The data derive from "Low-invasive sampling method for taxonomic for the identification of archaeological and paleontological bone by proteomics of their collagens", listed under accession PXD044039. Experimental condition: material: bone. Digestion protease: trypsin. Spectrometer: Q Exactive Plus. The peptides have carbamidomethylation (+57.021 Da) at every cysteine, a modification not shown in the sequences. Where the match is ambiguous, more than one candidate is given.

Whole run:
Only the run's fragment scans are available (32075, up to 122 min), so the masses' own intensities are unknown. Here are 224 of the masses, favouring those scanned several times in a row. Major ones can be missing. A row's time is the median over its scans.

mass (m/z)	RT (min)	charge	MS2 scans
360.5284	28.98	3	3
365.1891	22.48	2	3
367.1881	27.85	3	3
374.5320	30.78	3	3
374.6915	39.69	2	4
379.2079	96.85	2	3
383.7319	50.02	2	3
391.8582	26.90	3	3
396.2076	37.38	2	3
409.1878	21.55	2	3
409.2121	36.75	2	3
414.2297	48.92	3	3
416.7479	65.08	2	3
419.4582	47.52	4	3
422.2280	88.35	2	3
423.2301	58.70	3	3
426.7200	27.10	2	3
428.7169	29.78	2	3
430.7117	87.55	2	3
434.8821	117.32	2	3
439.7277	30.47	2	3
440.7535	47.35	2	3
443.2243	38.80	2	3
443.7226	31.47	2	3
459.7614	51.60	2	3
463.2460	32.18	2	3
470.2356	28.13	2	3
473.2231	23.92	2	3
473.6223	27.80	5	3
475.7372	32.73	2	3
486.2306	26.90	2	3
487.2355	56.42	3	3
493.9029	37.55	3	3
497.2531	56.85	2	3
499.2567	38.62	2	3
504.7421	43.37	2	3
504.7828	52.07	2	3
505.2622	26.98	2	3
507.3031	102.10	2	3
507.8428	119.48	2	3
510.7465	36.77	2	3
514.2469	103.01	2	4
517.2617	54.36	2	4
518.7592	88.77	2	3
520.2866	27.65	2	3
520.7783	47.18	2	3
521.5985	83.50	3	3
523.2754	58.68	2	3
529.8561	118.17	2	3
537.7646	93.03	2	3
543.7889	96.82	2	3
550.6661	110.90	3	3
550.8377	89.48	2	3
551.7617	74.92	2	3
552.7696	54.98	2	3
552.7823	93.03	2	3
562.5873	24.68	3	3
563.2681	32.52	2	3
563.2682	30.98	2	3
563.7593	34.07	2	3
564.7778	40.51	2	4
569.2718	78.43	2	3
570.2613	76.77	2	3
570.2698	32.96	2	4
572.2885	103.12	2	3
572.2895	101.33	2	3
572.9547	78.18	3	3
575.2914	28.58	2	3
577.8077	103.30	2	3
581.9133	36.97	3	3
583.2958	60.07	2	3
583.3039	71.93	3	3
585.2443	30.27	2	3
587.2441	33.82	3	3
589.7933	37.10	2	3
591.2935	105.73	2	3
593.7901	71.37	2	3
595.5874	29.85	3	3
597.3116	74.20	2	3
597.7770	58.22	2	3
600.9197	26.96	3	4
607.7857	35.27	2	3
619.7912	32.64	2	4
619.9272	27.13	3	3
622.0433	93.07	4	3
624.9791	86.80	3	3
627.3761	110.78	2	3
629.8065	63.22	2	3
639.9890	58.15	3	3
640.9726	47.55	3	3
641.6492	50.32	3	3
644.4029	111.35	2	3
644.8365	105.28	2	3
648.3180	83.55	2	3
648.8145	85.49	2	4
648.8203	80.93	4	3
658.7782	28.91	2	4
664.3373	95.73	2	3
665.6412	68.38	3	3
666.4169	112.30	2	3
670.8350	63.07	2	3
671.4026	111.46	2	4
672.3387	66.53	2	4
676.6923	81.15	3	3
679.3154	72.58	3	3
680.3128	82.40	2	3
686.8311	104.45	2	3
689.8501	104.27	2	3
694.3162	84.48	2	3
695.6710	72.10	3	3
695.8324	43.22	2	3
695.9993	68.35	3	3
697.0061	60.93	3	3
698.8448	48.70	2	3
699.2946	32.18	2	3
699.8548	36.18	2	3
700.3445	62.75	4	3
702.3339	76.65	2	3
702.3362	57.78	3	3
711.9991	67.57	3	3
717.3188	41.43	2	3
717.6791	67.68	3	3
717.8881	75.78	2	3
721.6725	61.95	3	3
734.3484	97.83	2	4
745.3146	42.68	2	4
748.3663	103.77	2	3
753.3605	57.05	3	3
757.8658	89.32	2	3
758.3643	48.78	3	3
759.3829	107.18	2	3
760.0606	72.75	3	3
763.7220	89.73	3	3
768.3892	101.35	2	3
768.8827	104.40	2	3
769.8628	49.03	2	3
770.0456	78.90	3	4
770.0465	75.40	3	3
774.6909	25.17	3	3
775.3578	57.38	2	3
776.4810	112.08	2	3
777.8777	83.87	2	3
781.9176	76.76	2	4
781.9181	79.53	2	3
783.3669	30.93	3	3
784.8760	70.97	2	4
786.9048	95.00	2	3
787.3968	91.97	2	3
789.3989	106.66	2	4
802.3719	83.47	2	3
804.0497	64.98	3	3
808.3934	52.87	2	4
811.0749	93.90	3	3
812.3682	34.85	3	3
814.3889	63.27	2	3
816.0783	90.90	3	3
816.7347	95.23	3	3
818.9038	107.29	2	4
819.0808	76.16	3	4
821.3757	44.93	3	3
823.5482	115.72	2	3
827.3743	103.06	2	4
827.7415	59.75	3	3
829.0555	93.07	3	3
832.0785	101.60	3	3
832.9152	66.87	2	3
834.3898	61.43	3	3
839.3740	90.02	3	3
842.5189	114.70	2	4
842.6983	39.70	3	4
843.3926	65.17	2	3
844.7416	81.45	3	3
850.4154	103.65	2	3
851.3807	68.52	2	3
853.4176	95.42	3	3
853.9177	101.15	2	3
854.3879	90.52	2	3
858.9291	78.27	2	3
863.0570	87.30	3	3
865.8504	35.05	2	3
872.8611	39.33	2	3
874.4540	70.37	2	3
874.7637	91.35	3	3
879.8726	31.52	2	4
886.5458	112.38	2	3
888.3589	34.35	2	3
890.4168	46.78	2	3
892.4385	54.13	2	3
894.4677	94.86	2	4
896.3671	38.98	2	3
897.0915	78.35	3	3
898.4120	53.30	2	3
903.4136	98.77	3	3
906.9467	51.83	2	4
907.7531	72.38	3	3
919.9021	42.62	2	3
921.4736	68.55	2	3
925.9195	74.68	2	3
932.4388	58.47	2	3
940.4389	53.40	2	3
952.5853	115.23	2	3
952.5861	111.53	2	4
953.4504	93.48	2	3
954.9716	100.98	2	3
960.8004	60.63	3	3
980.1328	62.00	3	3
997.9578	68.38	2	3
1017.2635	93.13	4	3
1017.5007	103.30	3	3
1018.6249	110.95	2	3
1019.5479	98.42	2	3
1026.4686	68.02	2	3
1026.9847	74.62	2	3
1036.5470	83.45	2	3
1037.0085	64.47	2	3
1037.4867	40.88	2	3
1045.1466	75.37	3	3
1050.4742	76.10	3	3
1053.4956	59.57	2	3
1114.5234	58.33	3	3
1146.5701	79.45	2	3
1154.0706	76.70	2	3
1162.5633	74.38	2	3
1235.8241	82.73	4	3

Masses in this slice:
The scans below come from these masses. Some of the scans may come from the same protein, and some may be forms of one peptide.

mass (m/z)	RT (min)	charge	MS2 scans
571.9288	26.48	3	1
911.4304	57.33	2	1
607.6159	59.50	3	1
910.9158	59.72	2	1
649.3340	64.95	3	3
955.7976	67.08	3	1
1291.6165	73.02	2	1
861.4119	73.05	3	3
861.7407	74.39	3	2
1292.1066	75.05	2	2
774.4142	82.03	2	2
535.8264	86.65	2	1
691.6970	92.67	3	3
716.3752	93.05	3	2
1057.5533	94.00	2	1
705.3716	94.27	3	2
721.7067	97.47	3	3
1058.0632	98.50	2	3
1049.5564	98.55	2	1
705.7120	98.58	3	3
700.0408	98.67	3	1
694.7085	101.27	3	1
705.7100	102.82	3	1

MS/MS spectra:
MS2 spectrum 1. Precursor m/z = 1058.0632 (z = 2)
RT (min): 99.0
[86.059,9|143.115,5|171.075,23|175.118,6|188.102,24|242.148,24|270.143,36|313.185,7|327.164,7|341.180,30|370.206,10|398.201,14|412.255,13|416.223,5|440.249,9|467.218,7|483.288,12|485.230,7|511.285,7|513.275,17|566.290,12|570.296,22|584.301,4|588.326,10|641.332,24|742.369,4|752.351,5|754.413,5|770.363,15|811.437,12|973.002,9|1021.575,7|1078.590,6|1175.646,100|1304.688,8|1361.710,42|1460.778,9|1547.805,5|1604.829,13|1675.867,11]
Best match: GLPGVSGSVGEPGPLGISGPPGAR [0.99]
From: Collagen alpha-2(I) chain (COL1A2, A0A384BPF6, Ursus maritimus)
Marked peaks:
a2: 143.115
y1: 175.118
int(PGVS): 341.180
int(PGVSG): 398.201
a6: 483.288
int(PGVSGS): 485.230
b6: 511.285
y13(2+): 588.326
y7: 641.332
b9: 754.413
b10: 811.437
y22(2+): 973.002
y11: 1021.575
y12: 1078.590
y13: 1175.646
b15: 1304.688
b16: 1361.710
y16: 1460.778
y17: 1547.805
y18: 1604.829

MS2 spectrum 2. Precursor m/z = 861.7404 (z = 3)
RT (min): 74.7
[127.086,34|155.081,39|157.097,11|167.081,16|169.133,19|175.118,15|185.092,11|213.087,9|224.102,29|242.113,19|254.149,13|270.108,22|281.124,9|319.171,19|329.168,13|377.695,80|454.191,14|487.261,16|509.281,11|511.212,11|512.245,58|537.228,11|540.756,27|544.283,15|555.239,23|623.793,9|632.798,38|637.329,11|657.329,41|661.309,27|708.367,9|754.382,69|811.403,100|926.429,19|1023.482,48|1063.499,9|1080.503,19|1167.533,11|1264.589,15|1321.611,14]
Best match: GEN[+0.9840]GPVGPTGPVGSAGPSGPN[+0.9840]GPPGPAGSR [0.55]; alternatively something unlisted [0.45]
From: Collagen alpha-2(I) chain (COL1A2, A0A384BPF6, Ursus maritimus), if the peptide is right
Marked peaks:
y1: 175.118
y3: 319.171
y5: 487.261
b6-H2O: 537.228
y6: 544.283
b6: 555.239
b12: 1063.499

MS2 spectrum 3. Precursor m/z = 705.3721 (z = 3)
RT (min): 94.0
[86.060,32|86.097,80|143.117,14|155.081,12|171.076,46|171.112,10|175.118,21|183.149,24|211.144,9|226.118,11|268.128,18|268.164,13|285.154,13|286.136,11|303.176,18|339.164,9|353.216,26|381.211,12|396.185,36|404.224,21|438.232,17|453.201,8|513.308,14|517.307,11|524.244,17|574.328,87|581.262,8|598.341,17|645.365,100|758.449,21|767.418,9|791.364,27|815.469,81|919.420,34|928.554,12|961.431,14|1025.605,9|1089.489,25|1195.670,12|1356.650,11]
Best match: GSPGPQGPP[+15.9949]GAP[+15.9949]GPLGIAGITGAR [0.70]; alternatively something unlisted [0.30]
From: Collagen alpha-1(III) chain (COL3A1, A0A8M1GT95, Ursus maritimus), if the peptide is right
Marked peaks:
Imm-L/I: 86.097
int(LG-CO): 143.117
int(PG): 155.081
int(P[+15.9949]G): 171.076
int(LG): 171.112
y1: 175.118
int(PL-CO): 183.149
int(PL): 211.144
int(PQ): 226.118
int(GPP[+15.9949]): 268.128
int(GPL): 268.164
y3: 303.176
int(SPGP): 339.164
int(P[+15.9949]GPL): 381.211
b5: 396.185
y4: 404.224
int(P[+15.9949]GPLG): 438.232
y11(2+): 513.308
y5: 517.307
b6: 524.244
y6: 574.328
b7: 581.262
y13(2+): 598.341
y7: 645.365
y8: 758.449
y17(2+): 767.418
b9: 791.364
y9: 815.469
b11: 919.420
y10: 928.554
y11: 1025.605
b13: 1089.489
y13: 1195.670
b16: 1356.650

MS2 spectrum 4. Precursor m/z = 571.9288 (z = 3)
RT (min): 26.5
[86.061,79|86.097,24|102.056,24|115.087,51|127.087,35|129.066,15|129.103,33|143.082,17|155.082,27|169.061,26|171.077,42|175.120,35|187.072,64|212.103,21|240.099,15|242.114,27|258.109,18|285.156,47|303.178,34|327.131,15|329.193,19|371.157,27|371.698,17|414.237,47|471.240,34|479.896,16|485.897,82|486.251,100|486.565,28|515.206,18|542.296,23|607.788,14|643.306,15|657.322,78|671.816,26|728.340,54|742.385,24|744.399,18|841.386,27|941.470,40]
Best match: EGSPGAEGSAGRDGSPGPK via the M+1 peak [0.75]; alternatively something unlisted [0.25]
From: Collagen alpha-1(I) chain (Fragments) (COL1A1, C0HJN9, Equus sp), if the peptide is right
Marked peaks:
a1: 102.056
y1-H2O: 129.103
b2-H2O: 169.061
b2: 187.072
int(GSP): 242.114
int(GAE): 258.109
b4: 371.157
y10(2+): 471.240
y6: 542.296
y13(2+): 607.788
y14(2+): 643.306
y7: 657.322
y15(2+): 671.816
y10: 941.470

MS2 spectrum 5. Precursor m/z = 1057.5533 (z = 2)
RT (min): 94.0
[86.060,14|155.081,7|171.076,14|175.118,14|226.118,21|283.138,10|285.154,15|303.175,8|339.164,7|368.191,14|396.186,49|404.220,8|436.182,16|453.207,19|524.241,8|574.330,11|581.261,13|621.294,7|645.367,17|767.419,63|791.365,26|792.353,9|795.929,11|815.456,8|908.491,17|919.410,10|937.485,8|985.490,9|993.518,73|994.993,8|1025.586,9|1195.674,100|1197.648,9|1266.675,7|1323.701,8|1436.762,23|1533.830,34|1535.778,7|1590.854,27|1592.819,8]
Best match: GSPGPQGPP[+15.9949]GAP[+15.9949]GPLGIAGITGAR [0.65]; alternatively something unlisted [0.35]
From: Collagen alpha-1(III) chain (COL3A1, A0A8M1GT95, Ursus maritimus), if the peptide is right
Marked peaks:
int(PG): 155.081
int(P[+15.9949]G): 171.076
y1: 175.118
int(PQ): 226.118
int(GPQ): 283.138
y3: 303.175
int(SPGP): 339.164
a5: 368.191
b5: 396.186
y4: 404.220
b6: 524.241
y6: 574.330
b7: 581.261
y7: 645.367
y17(2+): 767.419
b9: 791.365
y18(2+): 795.929
y20(2+): 908.491
b11: 919.410
y13: 1195.674
y16: 1436.762
y17: 1533.830
y18: 1590.854

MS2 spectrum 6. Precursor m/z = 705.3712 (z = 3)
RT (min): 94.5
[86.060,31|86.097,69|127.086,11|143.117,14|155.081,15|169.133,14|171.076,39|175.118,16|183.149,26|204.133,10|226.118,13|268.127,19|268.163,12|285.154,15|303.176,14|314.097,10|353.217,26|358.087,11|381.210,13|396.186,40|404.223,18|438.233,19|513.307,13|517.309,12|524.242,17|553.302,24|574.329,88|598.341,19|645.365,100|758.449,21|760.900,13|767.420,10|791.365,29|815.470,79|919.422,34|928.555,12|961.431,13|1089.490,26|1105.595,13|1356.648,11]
Best match: GSPGPQGPP[+15.9949]GAP[+15.9949]GPLGIAGITGAR [0.65]; alternatively something unlisted [0.35]
From: Collagen alpha-1(III) chain (COL3A1, A0A8M1GT95, Ursus maritimus), if the peptide is right
Marked peaks:
Imm-L/I: 86.097
int(PG-CO): 127.086
int(PG): 155.081
int(P[+15.9949]G): 171.076
y1: 175.118
int(PQ): 226.118
int(GPP[+15.9949]): 268.127
int(GPL): 268.163
y3: 303.176
int(P[+15.9949]GPL): 381.210
b5: 396.186
y4: 404.223
int(P[+15.9949]GPLG): 438.233
y11(2+): 513.307
y5: 517.309
b6: 524.242
y6: 574.329
y13(2+): 598.341
y7: 645.365
y8: 758.449
y17(2+): 767.420
b9: 791.365
y9: 815.470
b11: 919.422
y10: 928.555
b13: 1089.490
b16: 1356.648

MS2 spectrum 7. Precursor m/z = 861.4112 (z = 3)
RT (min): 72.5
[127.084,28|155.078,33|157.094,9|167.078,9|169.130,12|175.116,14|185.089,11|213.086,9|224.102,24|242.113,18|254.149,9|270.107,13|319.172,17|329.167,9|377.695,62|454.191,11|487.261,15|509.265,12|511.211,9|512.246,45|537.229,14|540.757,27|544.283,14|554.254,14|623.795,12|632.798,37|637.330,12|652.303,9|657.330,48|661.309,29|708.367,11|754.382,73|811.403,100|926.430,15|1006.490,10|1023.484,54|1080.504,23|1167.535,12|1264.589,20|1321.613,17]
Best match: GEN[+0.9840]GPVGPTGPVGSAGPSGPNGPPGPAGSR [0.20]; alternatively GENGPVGPTGPVGSAGPSGPN[+0.9840]GPPGPAGSR [0.15]; alternatively something unlisted [0.65]
The fragments leave the site open.
From: Collagen alpha-2(I) chain (COL1A2, A0A384BPF6, Ursus maritimus), if the peptide is right
Marked peaks (best match):
y1: 175.116
y3: 319.172
y5: 487.261
b6-H2O: 537.229
y6: 544.283

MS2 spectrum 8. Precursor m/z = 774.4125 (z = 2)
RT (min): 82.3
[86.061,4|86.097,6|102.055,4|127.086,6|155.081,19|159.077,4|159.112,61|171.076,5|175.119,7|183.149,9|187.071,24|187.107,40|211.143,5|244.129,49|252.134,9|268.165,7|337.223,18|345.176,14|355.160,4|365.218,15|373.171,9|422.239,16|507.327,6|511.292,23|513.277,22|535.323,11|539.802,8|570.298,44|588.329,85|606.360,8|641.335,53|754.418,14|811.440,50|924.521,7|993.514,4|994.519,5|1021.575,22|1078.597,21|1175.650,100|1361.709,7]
Relative to scan 1, this peptide measures about 567.30 Da lighter. Recurring here: scan 1's y1, y7, y11, y12, y13 and y13(2+). Shifted by that mass: scan 1's b9 to 187.107 (b2 here), b10 to 244.129 (b3 here).
Best match: SVGEPGPLGISGPPGAR [0.99]
From: Collagen alpha-2(I) chain (COL1A2, A0A384BPF6, Ursus maritimus)
Marked peaks:
Imm-L/I: 86.097
Imm-E: 102.055
int(PG-CO): 127.086
int(PG): 155.081
int(GE-CO): 159.077
a2: 159.112
y1: 175.119
int(PL-CO): 183.149
int(GE): 187.071
b2: 187.107
int(PL): 211.143
b3: 244.129
int(PGP): 252.134
int(GPL): 268.165
a4: 345.176
b4-H2O: 355.160
int(PGPL): 365.218
b4: 373.171
int(PGPLG): 422.239
y11(2+): 511.292
int(PGPLGI): 535.323
y12(2+): 539.802
y13(2+): 588.329
y7: 641.335
y8: 754.418
y9: 811.440
y10: 924.521
b11: 994.519
y11: 1021.575
y12: 1078.597
y13: 1175.650
y15: 1361.709

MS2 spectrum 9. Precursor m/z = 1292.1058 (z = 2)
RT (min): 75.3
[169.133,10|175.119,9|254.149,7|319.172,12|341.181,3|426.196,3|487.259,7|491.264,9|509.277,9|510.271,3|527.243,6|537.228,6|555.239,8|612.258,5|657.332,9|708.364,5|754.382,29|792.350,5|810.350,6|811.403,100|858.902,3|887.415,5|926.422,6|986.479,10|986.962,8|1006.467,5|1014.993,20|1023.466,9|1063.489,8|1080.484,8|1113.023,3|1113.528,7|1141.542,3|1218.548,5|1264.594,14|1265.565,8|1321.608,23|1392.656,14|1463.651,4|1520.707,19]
Best match: GEN[+0.9840]GPVGPTGPVGSAGPSGPN[+0.9840]GPPGPAGSR [0.75]; alternatively something unlisted [0.25]
From: Collagen alpha-2(I) chain (COL1A2, A0A384BPF6, Ursus maritimus), if the peptide is right
Marked peaks:
y1: 175.119
int(GPV): 254.149
y3: 319.172
int(PVGS): 341.181
y5: 487.259
a6: 527.243
b6-H2O: 537.228
b6: 555.239
b7: 612.258
b9-H2O: 792.350
b9: 810.350
y20(2+): 858.902
y21(2+): 887.415
y23(2+): 986.479
y24-NH3(2+): 1006.467
y24(2+): 1014.993
b12: 1063.489
y26(2+): 1113.023
y26(2+) 13C: 1113.528
y27(2+): 1141.542
y17: 1463.651
y18: 1520.707

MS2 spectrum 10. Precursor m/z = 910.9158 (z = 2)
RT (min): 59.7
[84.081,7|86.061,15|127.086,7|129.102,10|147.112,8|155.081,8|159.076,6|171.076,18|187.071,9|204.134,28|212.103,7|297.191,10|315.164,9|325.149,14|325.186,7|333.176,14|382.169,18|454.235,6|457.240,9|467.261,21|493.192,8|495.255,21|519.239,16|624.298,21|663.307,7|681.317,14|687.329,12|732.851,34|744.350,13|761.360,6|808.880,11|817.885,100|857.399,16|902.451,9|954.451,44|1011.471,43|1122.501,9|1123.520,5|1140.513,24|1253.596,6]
Best match: GEPGSVGPQ[+0.9840]GPPGPSGEEGK [0.90]
From: Collagen alpha-2(I) chain (COL1A2, A0A384BPF6, Ursus maritimus)
Marked peaks:
Imm-K-NH3: 84.081
int(PG-CO): 127.086
y1-H2O: 129.102
y1: 147.112
int(PG): 155.081
a2: 159.076
b2: 187.071
y2: 204.134
y3-H2O: 315.164
y3: 333.176
int(PGSVGP): 495.255
y5: 519.239
b8-H2O: 663.307
b8: 681.317
y18-H2O(2+): 808.880
y18(2+): 817.885
y9: 857.399
y10: 954.451
y11: 1011.471
y12-H2O: 1122.501
y12: 1140.513

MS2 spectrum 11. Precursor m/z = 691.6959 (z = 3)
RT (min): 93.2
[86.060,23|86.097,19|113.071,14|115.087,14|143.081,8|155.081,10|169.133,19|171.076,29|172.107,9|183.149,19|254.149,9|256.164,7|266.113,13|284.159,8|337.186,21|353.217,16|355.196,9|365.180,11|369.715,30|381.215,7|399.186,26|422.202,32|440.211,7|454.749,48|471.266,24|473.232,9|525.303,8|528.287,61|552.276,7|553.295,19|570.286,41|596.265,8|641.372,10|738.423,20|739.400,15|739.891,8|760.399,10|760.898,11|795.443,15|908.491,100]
Best match: EGPMGLPGIDGRPGPIGPAGAR via the M+1 peak [0.60]; alternatively something unlisted [0.40]
From: Collagen alpha-2(I) chain (COL1A2, A0A384BPF6, Ursus maritimus), if the peptide is right
Marked peaks:
Imm-L/I: 86.097
b3-H2O: 266.113
y8(2+): 369.715
int(PGIDG): 440.211
y5: 471.266
y6: 528.287
y7: 641.372
y8: 738.423
y9: 795.443

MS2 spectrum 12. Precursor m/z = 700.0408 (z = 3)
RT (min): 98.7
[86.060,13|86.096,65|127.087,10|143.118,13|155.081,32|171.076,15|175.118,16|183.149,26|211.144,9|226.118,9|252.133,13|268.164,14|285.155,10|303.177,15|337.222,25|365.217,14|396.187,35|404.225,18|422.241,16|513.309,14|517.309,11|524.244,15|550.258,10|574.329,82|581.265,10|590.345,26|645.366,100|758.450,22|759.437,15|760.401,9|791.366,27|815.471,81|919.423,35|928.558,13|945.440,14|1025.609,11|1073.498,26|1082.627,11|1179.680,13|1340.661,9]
Best match: GSPGPQGPP[+15.9949]GAPGPLGIAGITGAR [0.65]; alternatively something unlisted [0.35]
From: Collagen alpha-1(III) chain (COL3A1, A0A8M1GT95, Ursus maritimus), if the peptide is right
Marked peaks:
Imm-L/I: 86.096
int(PG-CO): 127.087
int(PG): 155.081
int(P[+15.9949]G): 171.076
y1: 175.118
int(PL-CO): 183.149
int(PL): 211.144
int(PQ): 226.118
int(PGP): 252.133
int(GPL): 268.164
y3: 303.177
int(PGPL): 365.217
b5: 396.187
y4: 404.225
int(PGPLG): 422.241
y11(2+): 513.309
y5: 517.309
b6: 524.244
int(PQGPP[+15.9949]G): 550.258
y6: 574.329
b7: 581.265
y13(2+): 590.345
y7: 645.366
y8: 758.450
b9: 791.366
y9: 815.471
b11: 919.423
y10: 928.558
y11: 1025.609
b13: 1073.498
y12: 1082.627
y13: 1179.680
b16: 1340.661

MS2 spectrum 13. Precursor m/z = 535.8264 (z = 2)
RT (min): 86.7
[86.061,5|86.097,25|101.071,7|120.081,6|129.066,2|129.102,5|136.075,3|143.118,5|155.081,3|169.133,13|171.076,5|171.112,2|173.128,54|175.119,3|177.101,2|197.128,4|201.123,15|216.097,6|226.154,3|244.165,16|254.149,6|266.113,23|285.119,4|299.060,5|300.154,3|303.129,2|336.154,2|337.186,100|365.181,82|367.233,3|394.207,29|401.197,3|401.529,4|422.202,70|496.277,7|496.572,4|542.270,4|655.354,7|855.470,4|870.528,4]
Best match: not identified

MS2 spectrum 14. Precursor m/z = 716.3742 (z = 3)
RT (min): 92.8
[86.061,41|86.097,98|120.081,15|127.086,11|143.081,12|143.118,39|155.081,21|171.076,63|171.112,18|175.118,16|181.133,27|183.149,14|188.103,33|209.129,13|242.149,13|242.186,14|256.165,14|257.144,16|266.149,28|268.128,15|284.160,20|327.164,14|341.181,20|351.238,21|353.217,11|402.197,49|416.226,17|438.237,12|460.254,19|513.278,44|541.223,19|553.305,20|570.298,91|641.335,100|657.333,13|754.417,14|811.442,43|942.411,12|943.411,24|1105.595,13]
Best match: GLP[+15.9949]GVSGSVGEPGPLGISGPP[+15.9949]GAR [0.30]; alternatively GLPGVSGSVGEP[+15.9949]GPLGISGPP[+15.9949]GAR [0.05]; alternatively something unlisted [0.65]
The fragments leave the site open.
From: Collagen alpha-2(I) chain (COL1A2, A0A384BPF6, Ursus maritimus), if the peptide is right
Marked peaks (best match):
Imm-L/I: 86.097
a2: 143.118
b2: 171.112
y1: 175.118
a3: 256.165
y5(2+): 257.144
b3-H2O: 266.149
int(GPP[+15.9949]): 268.128
b3: 284.160
b4: 341.181
y4: 416.226
y5: 513.278
y6: 570.298
y7: 657.333

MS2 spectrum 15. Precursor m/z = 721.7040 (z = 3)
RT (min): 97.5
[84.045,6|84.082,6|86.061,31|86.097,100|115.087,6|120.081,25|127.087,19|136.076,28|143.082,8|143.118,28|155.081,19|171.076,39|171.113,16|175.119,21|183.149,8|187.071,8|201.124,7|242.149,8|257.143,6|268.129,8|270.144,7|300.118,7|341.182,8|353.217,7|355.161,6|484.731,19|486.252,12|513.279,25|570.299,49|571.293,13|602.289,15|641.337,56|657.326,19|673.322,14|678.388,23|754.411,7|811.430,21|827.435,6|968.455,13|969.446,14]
Best match: GLP[+15.9949]GVSGSVGEP[+15.9949]GPLGISGPP[+15.9949]GAR [0.25]; alternatively GLPGVSGSVGEP[+15.9949]GP[+15.9949]LGISGPP[+15.9949]GAR [0.10]; alternatively something unlisted [0.65]
The fragments leave the site open.
From: Collagen alpha-2(I) chain (COL1A2, A0A384BPF6, Ursus maritimus), if the peptide is right
Marked peaks (best match):
Imm-E-H2O: 84.045
Imm-L/I: 86.097
a2: 143.118
b2: 171.113
y1: 175.119
y5(2+): 257.143
int(P[+15.9949]GP): 268.129
int(P[+15.9949]GV): 270.144
int(GEP[+15.9949]): 300.118
b4: 341.182
int(SGPP[+15.9949]): 355.161
y5: 513.279
y6: 570.299
y7: 657.326

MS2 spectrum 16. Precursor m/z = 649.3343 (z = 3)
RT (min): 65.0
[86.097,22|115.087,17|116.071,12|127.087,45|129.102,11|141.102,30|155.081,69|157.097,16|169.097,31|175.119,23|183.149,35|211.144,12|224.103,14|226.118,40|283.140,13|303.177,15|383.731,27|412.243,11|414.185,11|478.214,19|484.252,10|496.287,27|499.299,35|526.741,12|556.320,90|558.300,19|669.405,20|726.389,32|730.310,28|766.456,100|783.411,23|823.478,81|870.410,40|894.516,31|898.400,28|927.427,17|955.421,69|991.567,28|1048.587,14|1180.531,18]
Best match: SGDRGEAGPAGPAGPIGPVGAR [0.99]
From: Collagen alpha-1(I) chain (Fragments) (COL1A1, C0HJN9, Equus sp)
Marked peaks:
Imm-L/I: 86.097
int(GP-CO): 127.087
int(VG-CO): 129.102
int(PA-CO): 141.102
int(GP): 155.081
int(VG): 157.097
int(PA): 169.097
y1: 175.119
int(PI-CO): 183.149
int(PI): 211.144
int(AGP): 226.118
int(GPAG): 283.140
y3: 303.177
y8(2+): 383.731
y9(2+): 412.243
b9(2+): 414.185
b11(2+): 478.214
y11(2+): 496.287
y5: 499.299
b12(2+): 526.741
y6: 556.320
y7: 669.405
b8: 730.310
y8: 766.456
y9: 823.478
a10: 870.410
y10: 894.516
b10: 898.400
a11: 927.427
b11: 955.421
y11: 991.567
y12: 1048.587
b14: 1180.531

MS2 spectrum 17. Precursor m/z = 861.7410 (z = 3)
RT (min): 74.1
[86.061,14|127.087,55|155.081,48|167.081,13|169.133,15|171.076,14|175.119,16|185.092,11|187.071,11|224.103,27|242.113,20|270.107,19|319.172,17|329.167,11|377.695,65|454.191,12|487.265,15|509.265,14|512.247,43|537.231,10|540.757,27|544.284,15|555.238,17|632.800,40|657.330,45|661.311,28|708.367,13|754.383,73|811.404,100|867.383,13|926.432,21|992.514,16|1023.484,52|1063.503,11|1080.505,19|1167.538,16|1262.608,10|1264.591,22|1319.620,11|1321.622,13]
Best match: GEN[+0.9840]GPVGPTGPVGSAGPSGPN[+0.9840]GPPGPAGSR [0.85]; alternatively something unlisted [0.15]
From: Collagen alpha-2(I) chain (COL1A2, A0A384BPF6, Ursus maritimus)
Marked peaks:
y1: 175.119
b2: 187.071
y3: 319.172
y5: 487.265
b6-H2O: 537.231
y6: 544.284
b6: 555.238
b10: 867.383
b12: 1063.503

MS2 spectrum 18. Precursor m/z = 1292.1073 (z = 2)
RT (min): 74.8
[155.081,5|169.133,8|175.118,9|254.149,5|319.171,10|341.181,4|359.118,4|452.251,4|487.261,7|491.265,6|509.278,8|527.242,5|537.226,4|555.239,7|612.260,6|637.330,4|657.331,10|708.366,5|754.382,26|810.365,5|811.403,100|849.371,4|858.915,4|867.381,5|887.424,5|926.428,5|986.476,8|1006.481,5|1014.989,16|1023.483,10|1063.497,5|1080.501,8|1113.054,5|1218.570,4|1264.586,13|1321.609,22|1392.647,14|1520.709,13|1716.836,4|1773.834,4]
Same neutral mass as scan 17, in a different charge state. Shared peaks include that scan's b6, b10, b12, y1, y3 and y5.
Best match: GEN[+0.9840]GPVGPTGPVGSAGPSGPN[+0.9840]GPPGPAGSR [0.85]; alternatively something unlisted [0.15]
From: Collagen alpha-2(I) chain (COL1A2, A0A384BPF6, Ursus maritimus)
Marked peaks:
y1: 175.118
int(GPV): 254.149
y3: 319.171
int(PVGS): 341.181
b4: 359.118
int(PVGPT): 452.251
y5: 487.261
a6: 527.242
b6-H2O: 537.226
b6: 555.239
b7: 612.260
b9: 810.365
b10-H2O: 849.371
y20(2+): 858.915
b10: 867.381
y21(2+): 887.424
y23(2+): 986.476
y24-NH3(2+): 1006.481
y24(2+): 1014.989
b12: 1063.497
y26(2+): 1113.054
y18: 1520.709
y20: 1716.836
y21: 1773.834

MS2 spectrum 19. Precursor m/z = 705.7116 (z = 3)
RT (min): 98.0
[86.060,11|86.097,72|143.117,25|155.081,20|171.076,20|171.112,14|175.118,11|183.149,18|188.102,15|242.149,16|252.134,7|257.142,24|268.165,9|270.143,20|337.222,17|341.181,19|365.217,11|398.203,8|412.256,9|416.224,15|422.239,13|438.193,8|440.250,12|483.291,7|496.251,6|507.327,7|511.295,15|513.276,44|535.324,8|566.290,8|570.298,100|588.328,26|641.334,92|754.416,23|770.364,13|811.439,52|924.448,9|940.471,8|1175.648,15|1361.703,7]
Same neutral mass as scan 1, in a different charge state. The peaks in common include that scan's b16, y1, y7, y13 and y13(2+).
Best match: GLPGVSGSVGEPGPLGISGPPGAR [0.90]
From: Collagen alpha-2(I) chain (COL1A2, A0A384BPF6, Ursus maritimus)
Marked peaks:
Imm-L/I: 86.097
a2: 143.117
int(PG): 155.081
b2: 171.112
y1: 175.118
int(PGP): 252.134
b3: 268.165
int(PGVS): 341.181
int(PGPL): 365.217
int(PGVSG): 398.203
int(PGPLG): 422.239
int(PGPLGI): 535.324
y13(2+): 588.328
y7: 641.334
b11: 940.471
y13: 1175.648
b16: 1361.703

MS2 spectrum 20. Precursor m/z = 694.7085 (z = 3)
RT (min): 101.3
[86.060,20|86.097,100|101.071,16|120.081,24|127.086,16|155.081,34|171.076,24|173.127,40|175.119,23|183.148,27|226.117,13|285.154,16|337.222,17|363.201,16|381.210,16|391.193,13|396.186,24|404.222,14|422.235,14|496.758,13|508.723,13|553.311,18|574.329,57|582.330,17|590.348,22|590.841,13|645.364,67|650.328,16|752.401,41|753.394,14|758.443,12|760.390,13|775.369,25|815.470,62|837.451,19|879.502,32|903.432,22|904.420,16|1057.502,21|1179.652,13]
Best match: GSPGPQGPPGAPGPLGIAGITGAR [0.90]
From: Collagen alpha-1(III) chain (COL3A1, A0A8M1GT95, Ursus maritimus)
Marked peaks:
Imm-L/I: 86.097
Imm-Q: 101.071
int(PG-CO): 127.086
int(PG): 155.081
y1: 175.119
int(PQ): 226.117
b5: 396.186
y4: 404.222
int(PGPLG): 422.235
y6: 574.329
y13(2+): 590.348
y7: 645.364
y8: 758.443
b9: 775.369
y9: 815.470
b11: 903.432
b13: 1057.502

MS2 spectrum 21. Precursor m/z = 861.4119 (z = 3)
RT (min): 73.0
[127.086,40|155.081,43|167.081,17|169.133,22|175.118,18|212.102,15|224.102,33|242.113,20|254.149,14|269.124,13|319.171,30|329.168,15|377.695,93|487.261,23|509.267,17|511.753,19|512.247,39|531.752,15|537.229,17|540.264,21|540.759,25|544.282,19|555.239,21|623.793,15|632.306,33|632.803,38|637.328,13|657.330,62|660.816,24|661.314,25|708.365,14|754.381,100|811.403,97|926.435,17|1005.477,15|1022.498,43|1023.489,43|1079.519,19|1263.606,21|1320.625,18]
Against scan 18, this peptide measures about 0.99 Da lighter. Recurring here: scan 18's b6, y1, y3 and y5.
Best match: GEN[+0.9840]GPVGPTGPVGSAGPSGPNGPPGPAGSR [0.50]; alternatively something unlisted [0.50]
From: Collagen alpha-2(I) chain (COL1A2, A0A384BPF6, Ursus maritimus), if the peptide is right
Marked peaks:
y1: 175.118
y3: 319.171
y5: 487.261
b6-H2O: 537.229
y6: 544.282
b6: 555.239

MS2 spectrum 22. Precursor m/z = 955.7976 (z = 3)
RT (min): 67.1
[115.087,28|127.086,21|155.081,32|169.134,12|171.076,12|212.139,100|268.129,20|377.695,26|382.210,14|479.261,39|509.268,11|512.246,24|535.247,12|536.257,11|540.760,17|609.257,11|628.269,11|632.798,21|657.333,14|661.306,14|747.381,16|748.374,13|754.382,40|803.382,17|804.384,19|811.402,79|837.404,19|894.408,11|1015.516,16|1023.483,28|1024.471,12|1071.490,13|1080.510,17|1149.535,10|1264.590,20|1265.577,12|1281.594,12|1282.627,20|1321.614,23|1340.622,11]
Best match: unknown

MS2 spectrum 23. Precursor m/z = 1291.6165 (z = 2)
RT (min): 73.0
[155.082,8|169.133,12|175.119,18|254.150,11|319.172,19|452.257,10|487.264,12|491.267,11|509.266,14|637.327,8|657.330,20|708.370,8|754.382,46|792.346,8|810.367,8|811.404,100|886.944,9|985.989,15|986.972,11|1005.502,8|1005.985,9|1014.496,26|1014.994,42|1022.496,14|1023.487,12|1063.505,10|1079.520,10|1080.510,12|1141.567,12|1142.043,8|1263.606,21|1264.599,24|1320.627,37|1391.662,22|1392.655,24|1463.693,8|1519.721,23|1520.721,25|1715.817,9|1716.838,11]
Relative to scan 18, the neutral mass is about 0.98 Da lighter. The peaks in common include that scan's b9, b12, y1, y3 and y5. Moved by the same mass, divided by the ion's charge: scan 18's y21(2+) to 886.944, y23(2+) to 985.989, y24(2+) to 1014.496.
Best match: GEN[+0.9840]GPVGPTGPVGSAGPSGPNGPPGPAGSR [0.70]; alternatively something unlisted [0.30]
From: Collagen alpha-2(I) chain (COL1A2, A0A384BPF6, Ursus maritimus), if the peptide is right
Marked peaks:
y1: 175.119
int(GPV): 254.150
y3: 319.172
y5: 487.264
b9-H2O: 792.346
b9: 810.367
y21(2+): 886.944
y23(2+): 985.989
y24-H2O(2+): 1005.502
y24-NH3(2+): 1005.985
y24(2+): 1014.496
y24(2+) 13C: 1014.994
b12: 1063.505
b18: 1519.721
b18 13C: 1520.721

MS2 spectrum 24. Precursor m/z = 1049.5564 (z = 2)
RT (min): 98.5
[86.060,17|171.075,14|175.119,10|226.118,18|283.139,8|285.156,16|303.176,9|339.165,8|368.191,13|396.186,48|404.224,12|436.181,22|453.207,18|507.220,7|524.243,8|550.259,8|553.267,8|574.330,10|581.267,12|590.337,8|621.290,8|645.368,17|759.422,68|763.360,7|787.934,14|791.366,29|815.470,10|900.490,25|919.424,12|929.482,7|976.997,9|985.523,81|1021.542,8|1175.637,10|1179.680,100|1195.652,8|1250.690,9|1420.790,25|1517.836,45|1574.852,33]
Compared with scan 20, this peptide measures about 15.99 Da heavier. Recurring here: scan 20's b5, y1, y4, y6, y7, y9 and y13(2+). Shifted by that mass: scan 20's b9 to 791.366, b11 to 919.424.
Best match: GSPGPQGPP[+15.9949]GAPGPLGIAGITGAR [0.85]; alternatively something unlisted [0.15]
From: Collagen alpha-1(III) chain (COL3A1, A0A8M1GT95, Ursus maritimus)
Marked peaks:
int(P[+15.9949]G): 171.075
y1: 175.119
int(PQ): 226.118
int(GPQ): 283.139
y3: 303.176
int(SPGP): 339.165
a5: 368.191
b5: 396.186
y4: 404.224
b6-NH3: 507.220
b6: 524.243
int(PQGPP[+15.9949]G): 550.259
a7: 553.267
y6: 574.330
b7: 581.267
y13(2+): 590.337
y7: 645.368
y17(2+): 759.422
y18(2+): 787.934
b9: 791.366
y9: 815.470
y20(2+): 900.490
b11: 919.424
y13: 1179.680
y16: 1420.790
y17: 1517.836
y18: 1574.852

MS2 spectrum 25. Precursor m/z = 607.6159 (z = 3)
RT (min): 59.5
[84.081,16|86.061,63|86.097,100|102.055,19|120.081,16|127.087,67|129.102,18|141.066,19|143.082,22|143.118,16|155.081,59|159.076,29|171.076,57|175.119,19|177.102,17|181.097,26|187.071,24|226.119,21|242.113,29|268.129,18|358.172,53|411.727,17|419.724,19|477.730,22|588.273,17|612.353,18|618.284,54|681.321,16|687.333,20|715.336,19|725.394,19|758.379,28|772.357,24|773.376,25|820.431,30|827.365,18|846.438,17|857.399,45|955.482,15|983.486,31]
The same neutral mass as scan 10, at another charge and at about the same time. Shared peaks include that scan's b2, b8 and y9.
Best match: GEPGSVGPQ[+0.9840]GPPGPSGEEGK [0.55]; alternatively something unlisted [0.45]
From: Collagen alpha-2(I) chain (COL1A2, A0A384BPF6, Ursus maritimus), if the peptide is right
Marked peaks:
Imm-K-NH3: 84.081
Imm-E: 102.055
y1-H2O: 129.102
a2: 159.076
b2: 187.071
y10(2+): 477.730
y6-H2O: 588.273
b8: 681.321
y9: 857.399

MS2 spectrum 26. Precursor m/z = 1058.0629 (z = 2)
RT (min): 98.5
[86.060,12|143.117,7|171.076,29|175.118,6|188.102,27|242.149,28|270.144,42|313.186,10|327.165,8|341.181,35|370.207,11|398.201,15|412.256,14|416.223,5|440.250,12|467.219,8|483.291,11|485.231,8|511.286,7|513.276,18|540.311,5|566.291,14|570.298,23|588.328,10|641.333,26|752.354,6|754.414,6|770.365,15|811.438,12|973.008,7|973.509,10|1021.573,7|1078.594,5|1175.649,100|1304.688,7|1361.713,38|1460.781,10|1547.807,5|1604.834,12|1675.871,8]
Same precursor as scan 1. Recurring here: scan 1's y11, y12, y13, y13(2+), y16, y17, y18 and y22(2+).
Best match: GLPGVSGSVGEPGPLGISGPPGAR [0.99]
From: Collagen alpha-2(I) chain (COL1A2, A0A384BPF6, Ursus maritimus)
Marked peaks:
a2: 143.117
y1: 175.118
int(PGVS): 341.181
int(PGVSG): 398.201
a6: 483.291
int(PGVSGS): 485.231
b6: 511.286
y13(2+): 588.328
y7: 641.333
b9: 754.414
b10: 811.438
y22(2+): 973.008
y22(2+) 13C: 973.509
y11: 1021.573
y12: 1078.594
y13: 1175.649
b15: 1304.688
b16: 1361.713
y16: 1460.781
y17: 1547.807
y18: 1604.834

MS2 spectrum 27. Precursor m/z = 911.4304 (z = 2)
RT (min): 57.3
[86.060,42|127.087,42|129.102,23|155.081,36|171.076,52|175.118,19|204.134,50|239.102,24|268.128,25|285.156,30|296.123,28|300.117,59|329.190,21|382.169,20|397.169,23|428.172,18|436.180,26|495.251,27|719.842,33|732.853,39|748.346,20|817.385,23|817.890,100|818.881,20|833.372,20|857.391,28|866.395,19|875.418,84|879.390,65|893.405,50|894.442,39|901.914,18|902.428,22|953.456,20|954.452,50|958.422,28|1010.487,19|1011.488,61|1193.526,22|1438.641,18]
Best match: GEPGSVGPQGPPGPSGEEGK via the M+2 peak [0.90]
From: Collagen alpha-2(I) chain (COL1A2, A0A384BPF6, Ursus maritimus)
Marked peaks:
y1-H2O: 129.102
y2: 204.134
b5: 428.172
y18(2+): 817.385
y18(2+) 13C: 817.890
y9: 857.391
b10: 866.395
precursor-NH3(2+): 901.914
y10: 954.452
y11: 1011.488

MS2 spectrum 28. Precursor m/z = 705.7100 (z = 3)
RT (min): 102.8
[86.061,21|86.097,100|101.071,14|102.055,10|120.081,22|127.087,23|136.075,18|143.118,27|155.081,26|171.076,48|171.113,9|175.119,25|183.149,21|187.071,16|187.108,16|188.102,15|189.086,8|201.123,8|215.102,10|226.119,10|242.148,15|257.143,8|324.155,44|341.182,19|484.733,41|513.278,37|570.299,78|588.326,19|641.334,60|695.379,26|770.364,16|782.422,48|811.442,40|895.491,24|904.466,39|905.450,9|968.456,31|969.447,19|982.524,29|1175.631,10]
Same neutral mass as scan 26, in a different charge state, but 4 min later. Shared peaks include scan 26's b10, y1, y7, y13 and y13(2+).
Best match: GLPGVSGSVGEPGPLGISGPPGAR [0.60]; alternatively something unlisted [0.40]
From: Collagen alpha-2(I) chain (COL1A2, A0A384BPF6, Ursus maritimus), if the peptide is right
Marked peaks:
Imm-L/I: 86.097
Imm-E: 102.055
a2: 143.118
b2: 171.113
y1: 175.119
int(PGA): 226.119
int(PGVS): 341.182
y13(2+): 588.326
y7: 641.334
b10: 811.442
y13: 1175.631

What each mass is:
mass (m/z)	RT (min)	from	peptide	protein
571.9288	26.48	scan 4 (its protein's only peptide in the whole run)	EGSPGAEGSAGRDGSPGPK via the M+1 peak (uncertain)	COL1A1, if the peptide is right (rests on one peptide)
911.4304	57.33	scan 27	GEPGSVGPQGPPGPSGEEGK via the M+2 peak	COL1A2
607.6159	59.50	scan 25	GEPGSVGPQ[+0.9840]GPPGPSGEEGK (uncertain)	COL1A2, if the peptide is right
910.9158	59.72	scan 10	GEPGSVGPQ[+0.9840]GPPGPSGEEGK	COL1A2
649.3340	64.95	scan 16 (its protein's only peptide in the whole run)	SGDRGEAGPAGPAGPIGPVGAR	COL1A1 (rests on one peptide)
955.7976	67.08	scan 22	unassigned	-
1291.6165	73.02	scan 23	GEN[+0.9840]GPVGPTGPVGSAGPSGPNGPPGPAGSR (uncertain)	COL1A2, if the peptide is right
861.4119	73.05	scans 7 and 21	GEN[+0.9840]GPVGPTGPVGSAGPSGPNGPPGPAGSR (uncertain)	COL1A2, if the peptide is right
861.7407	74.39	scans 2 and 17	GEN[+0.9840]GPVGPTGPVGSAGPSGPN[+0.9840]GPPGPAGSR	COL1A2
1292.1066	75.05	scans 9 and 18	GEN[+0.9840]GPVGPTGPVGSAGPSGPN[+0.9840]GPPGPAGSR	COL1A2
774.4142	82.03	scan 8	SVGEPGPLGISGPPGAR	COL1A2
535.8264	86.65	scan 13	unassigned	-
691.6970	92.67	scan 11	EGPMGLPGIDGRPGPIGPAGAR via the M+1 peak (uncertain)	COL1A2, if the peptide is right
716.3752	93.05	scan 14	GLP[+15.9949]GVSGSVGEPGPLGISGPP[+15.9949]GAR (only a guess)	COL1A2, if the peptide is right
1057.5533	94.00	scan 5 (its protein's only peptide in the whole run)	GSPGPQGPP[+15.9949]GAP[+15.9949]GPLGIAGITGAR (uncertain)	COL3A1, if the peptide is right (rests on one peptide)
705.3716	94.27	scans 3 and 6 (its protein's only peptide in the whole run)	GSPGPQGPP[+15.9949]GAP[+15.9949]GPLGIAGITGAR (uncertain)	COL3A1, if the peptide is right (rests on one peptide)
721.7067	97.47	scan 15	GLP[+15.9949]GVSGSVGEP[+15.9949]GPLGISGPP[+15.9949]GAR (only a guess)	COL1A2, if the peptide is right
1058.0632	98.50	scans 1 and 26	GLPGVSGSVGEPGPLGISGPPGAR	COL1A2
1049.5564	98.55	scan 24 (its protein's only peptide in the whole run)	GSPGPQGPP[+15.9949]GAPGPLGIAGITGAR	COL3A1 (rests on one peptide)
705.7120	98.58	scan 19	GLPGVSGSVGEPGPLGISGPPGAR	COL1A2
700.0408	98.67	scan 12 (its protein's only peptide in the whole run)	GSPGPQGPP[+15.9949]GAPGPLGIAGITGAR (uncertain)	COL3A1, if the peptide is right (rests on one peptide)
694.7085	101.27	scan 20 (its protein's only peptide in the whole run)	GSPGPQGPPGAPGPLGIAGITGAR	COL3A1 (rests on one peptide)
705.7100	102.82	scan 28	GLPGVSGSVGEPGPLGISGPPGAR (uncertain)	COL1A2, if the peptide is right

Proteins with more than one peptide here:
- Scans 1, 8, 10, 17, 18, 19, 26 and 27: 4 peptides of Collagen alpha-2(I) chain (COL1A2, A0A384BPF6, Ursus maritimus). These scans cover residues 362-381, 749-778 and 884-907 of its 1367 residues. Scans 2, 7, 9, 11, 14, 15, 21, 23, 25 and 28 may belong here too.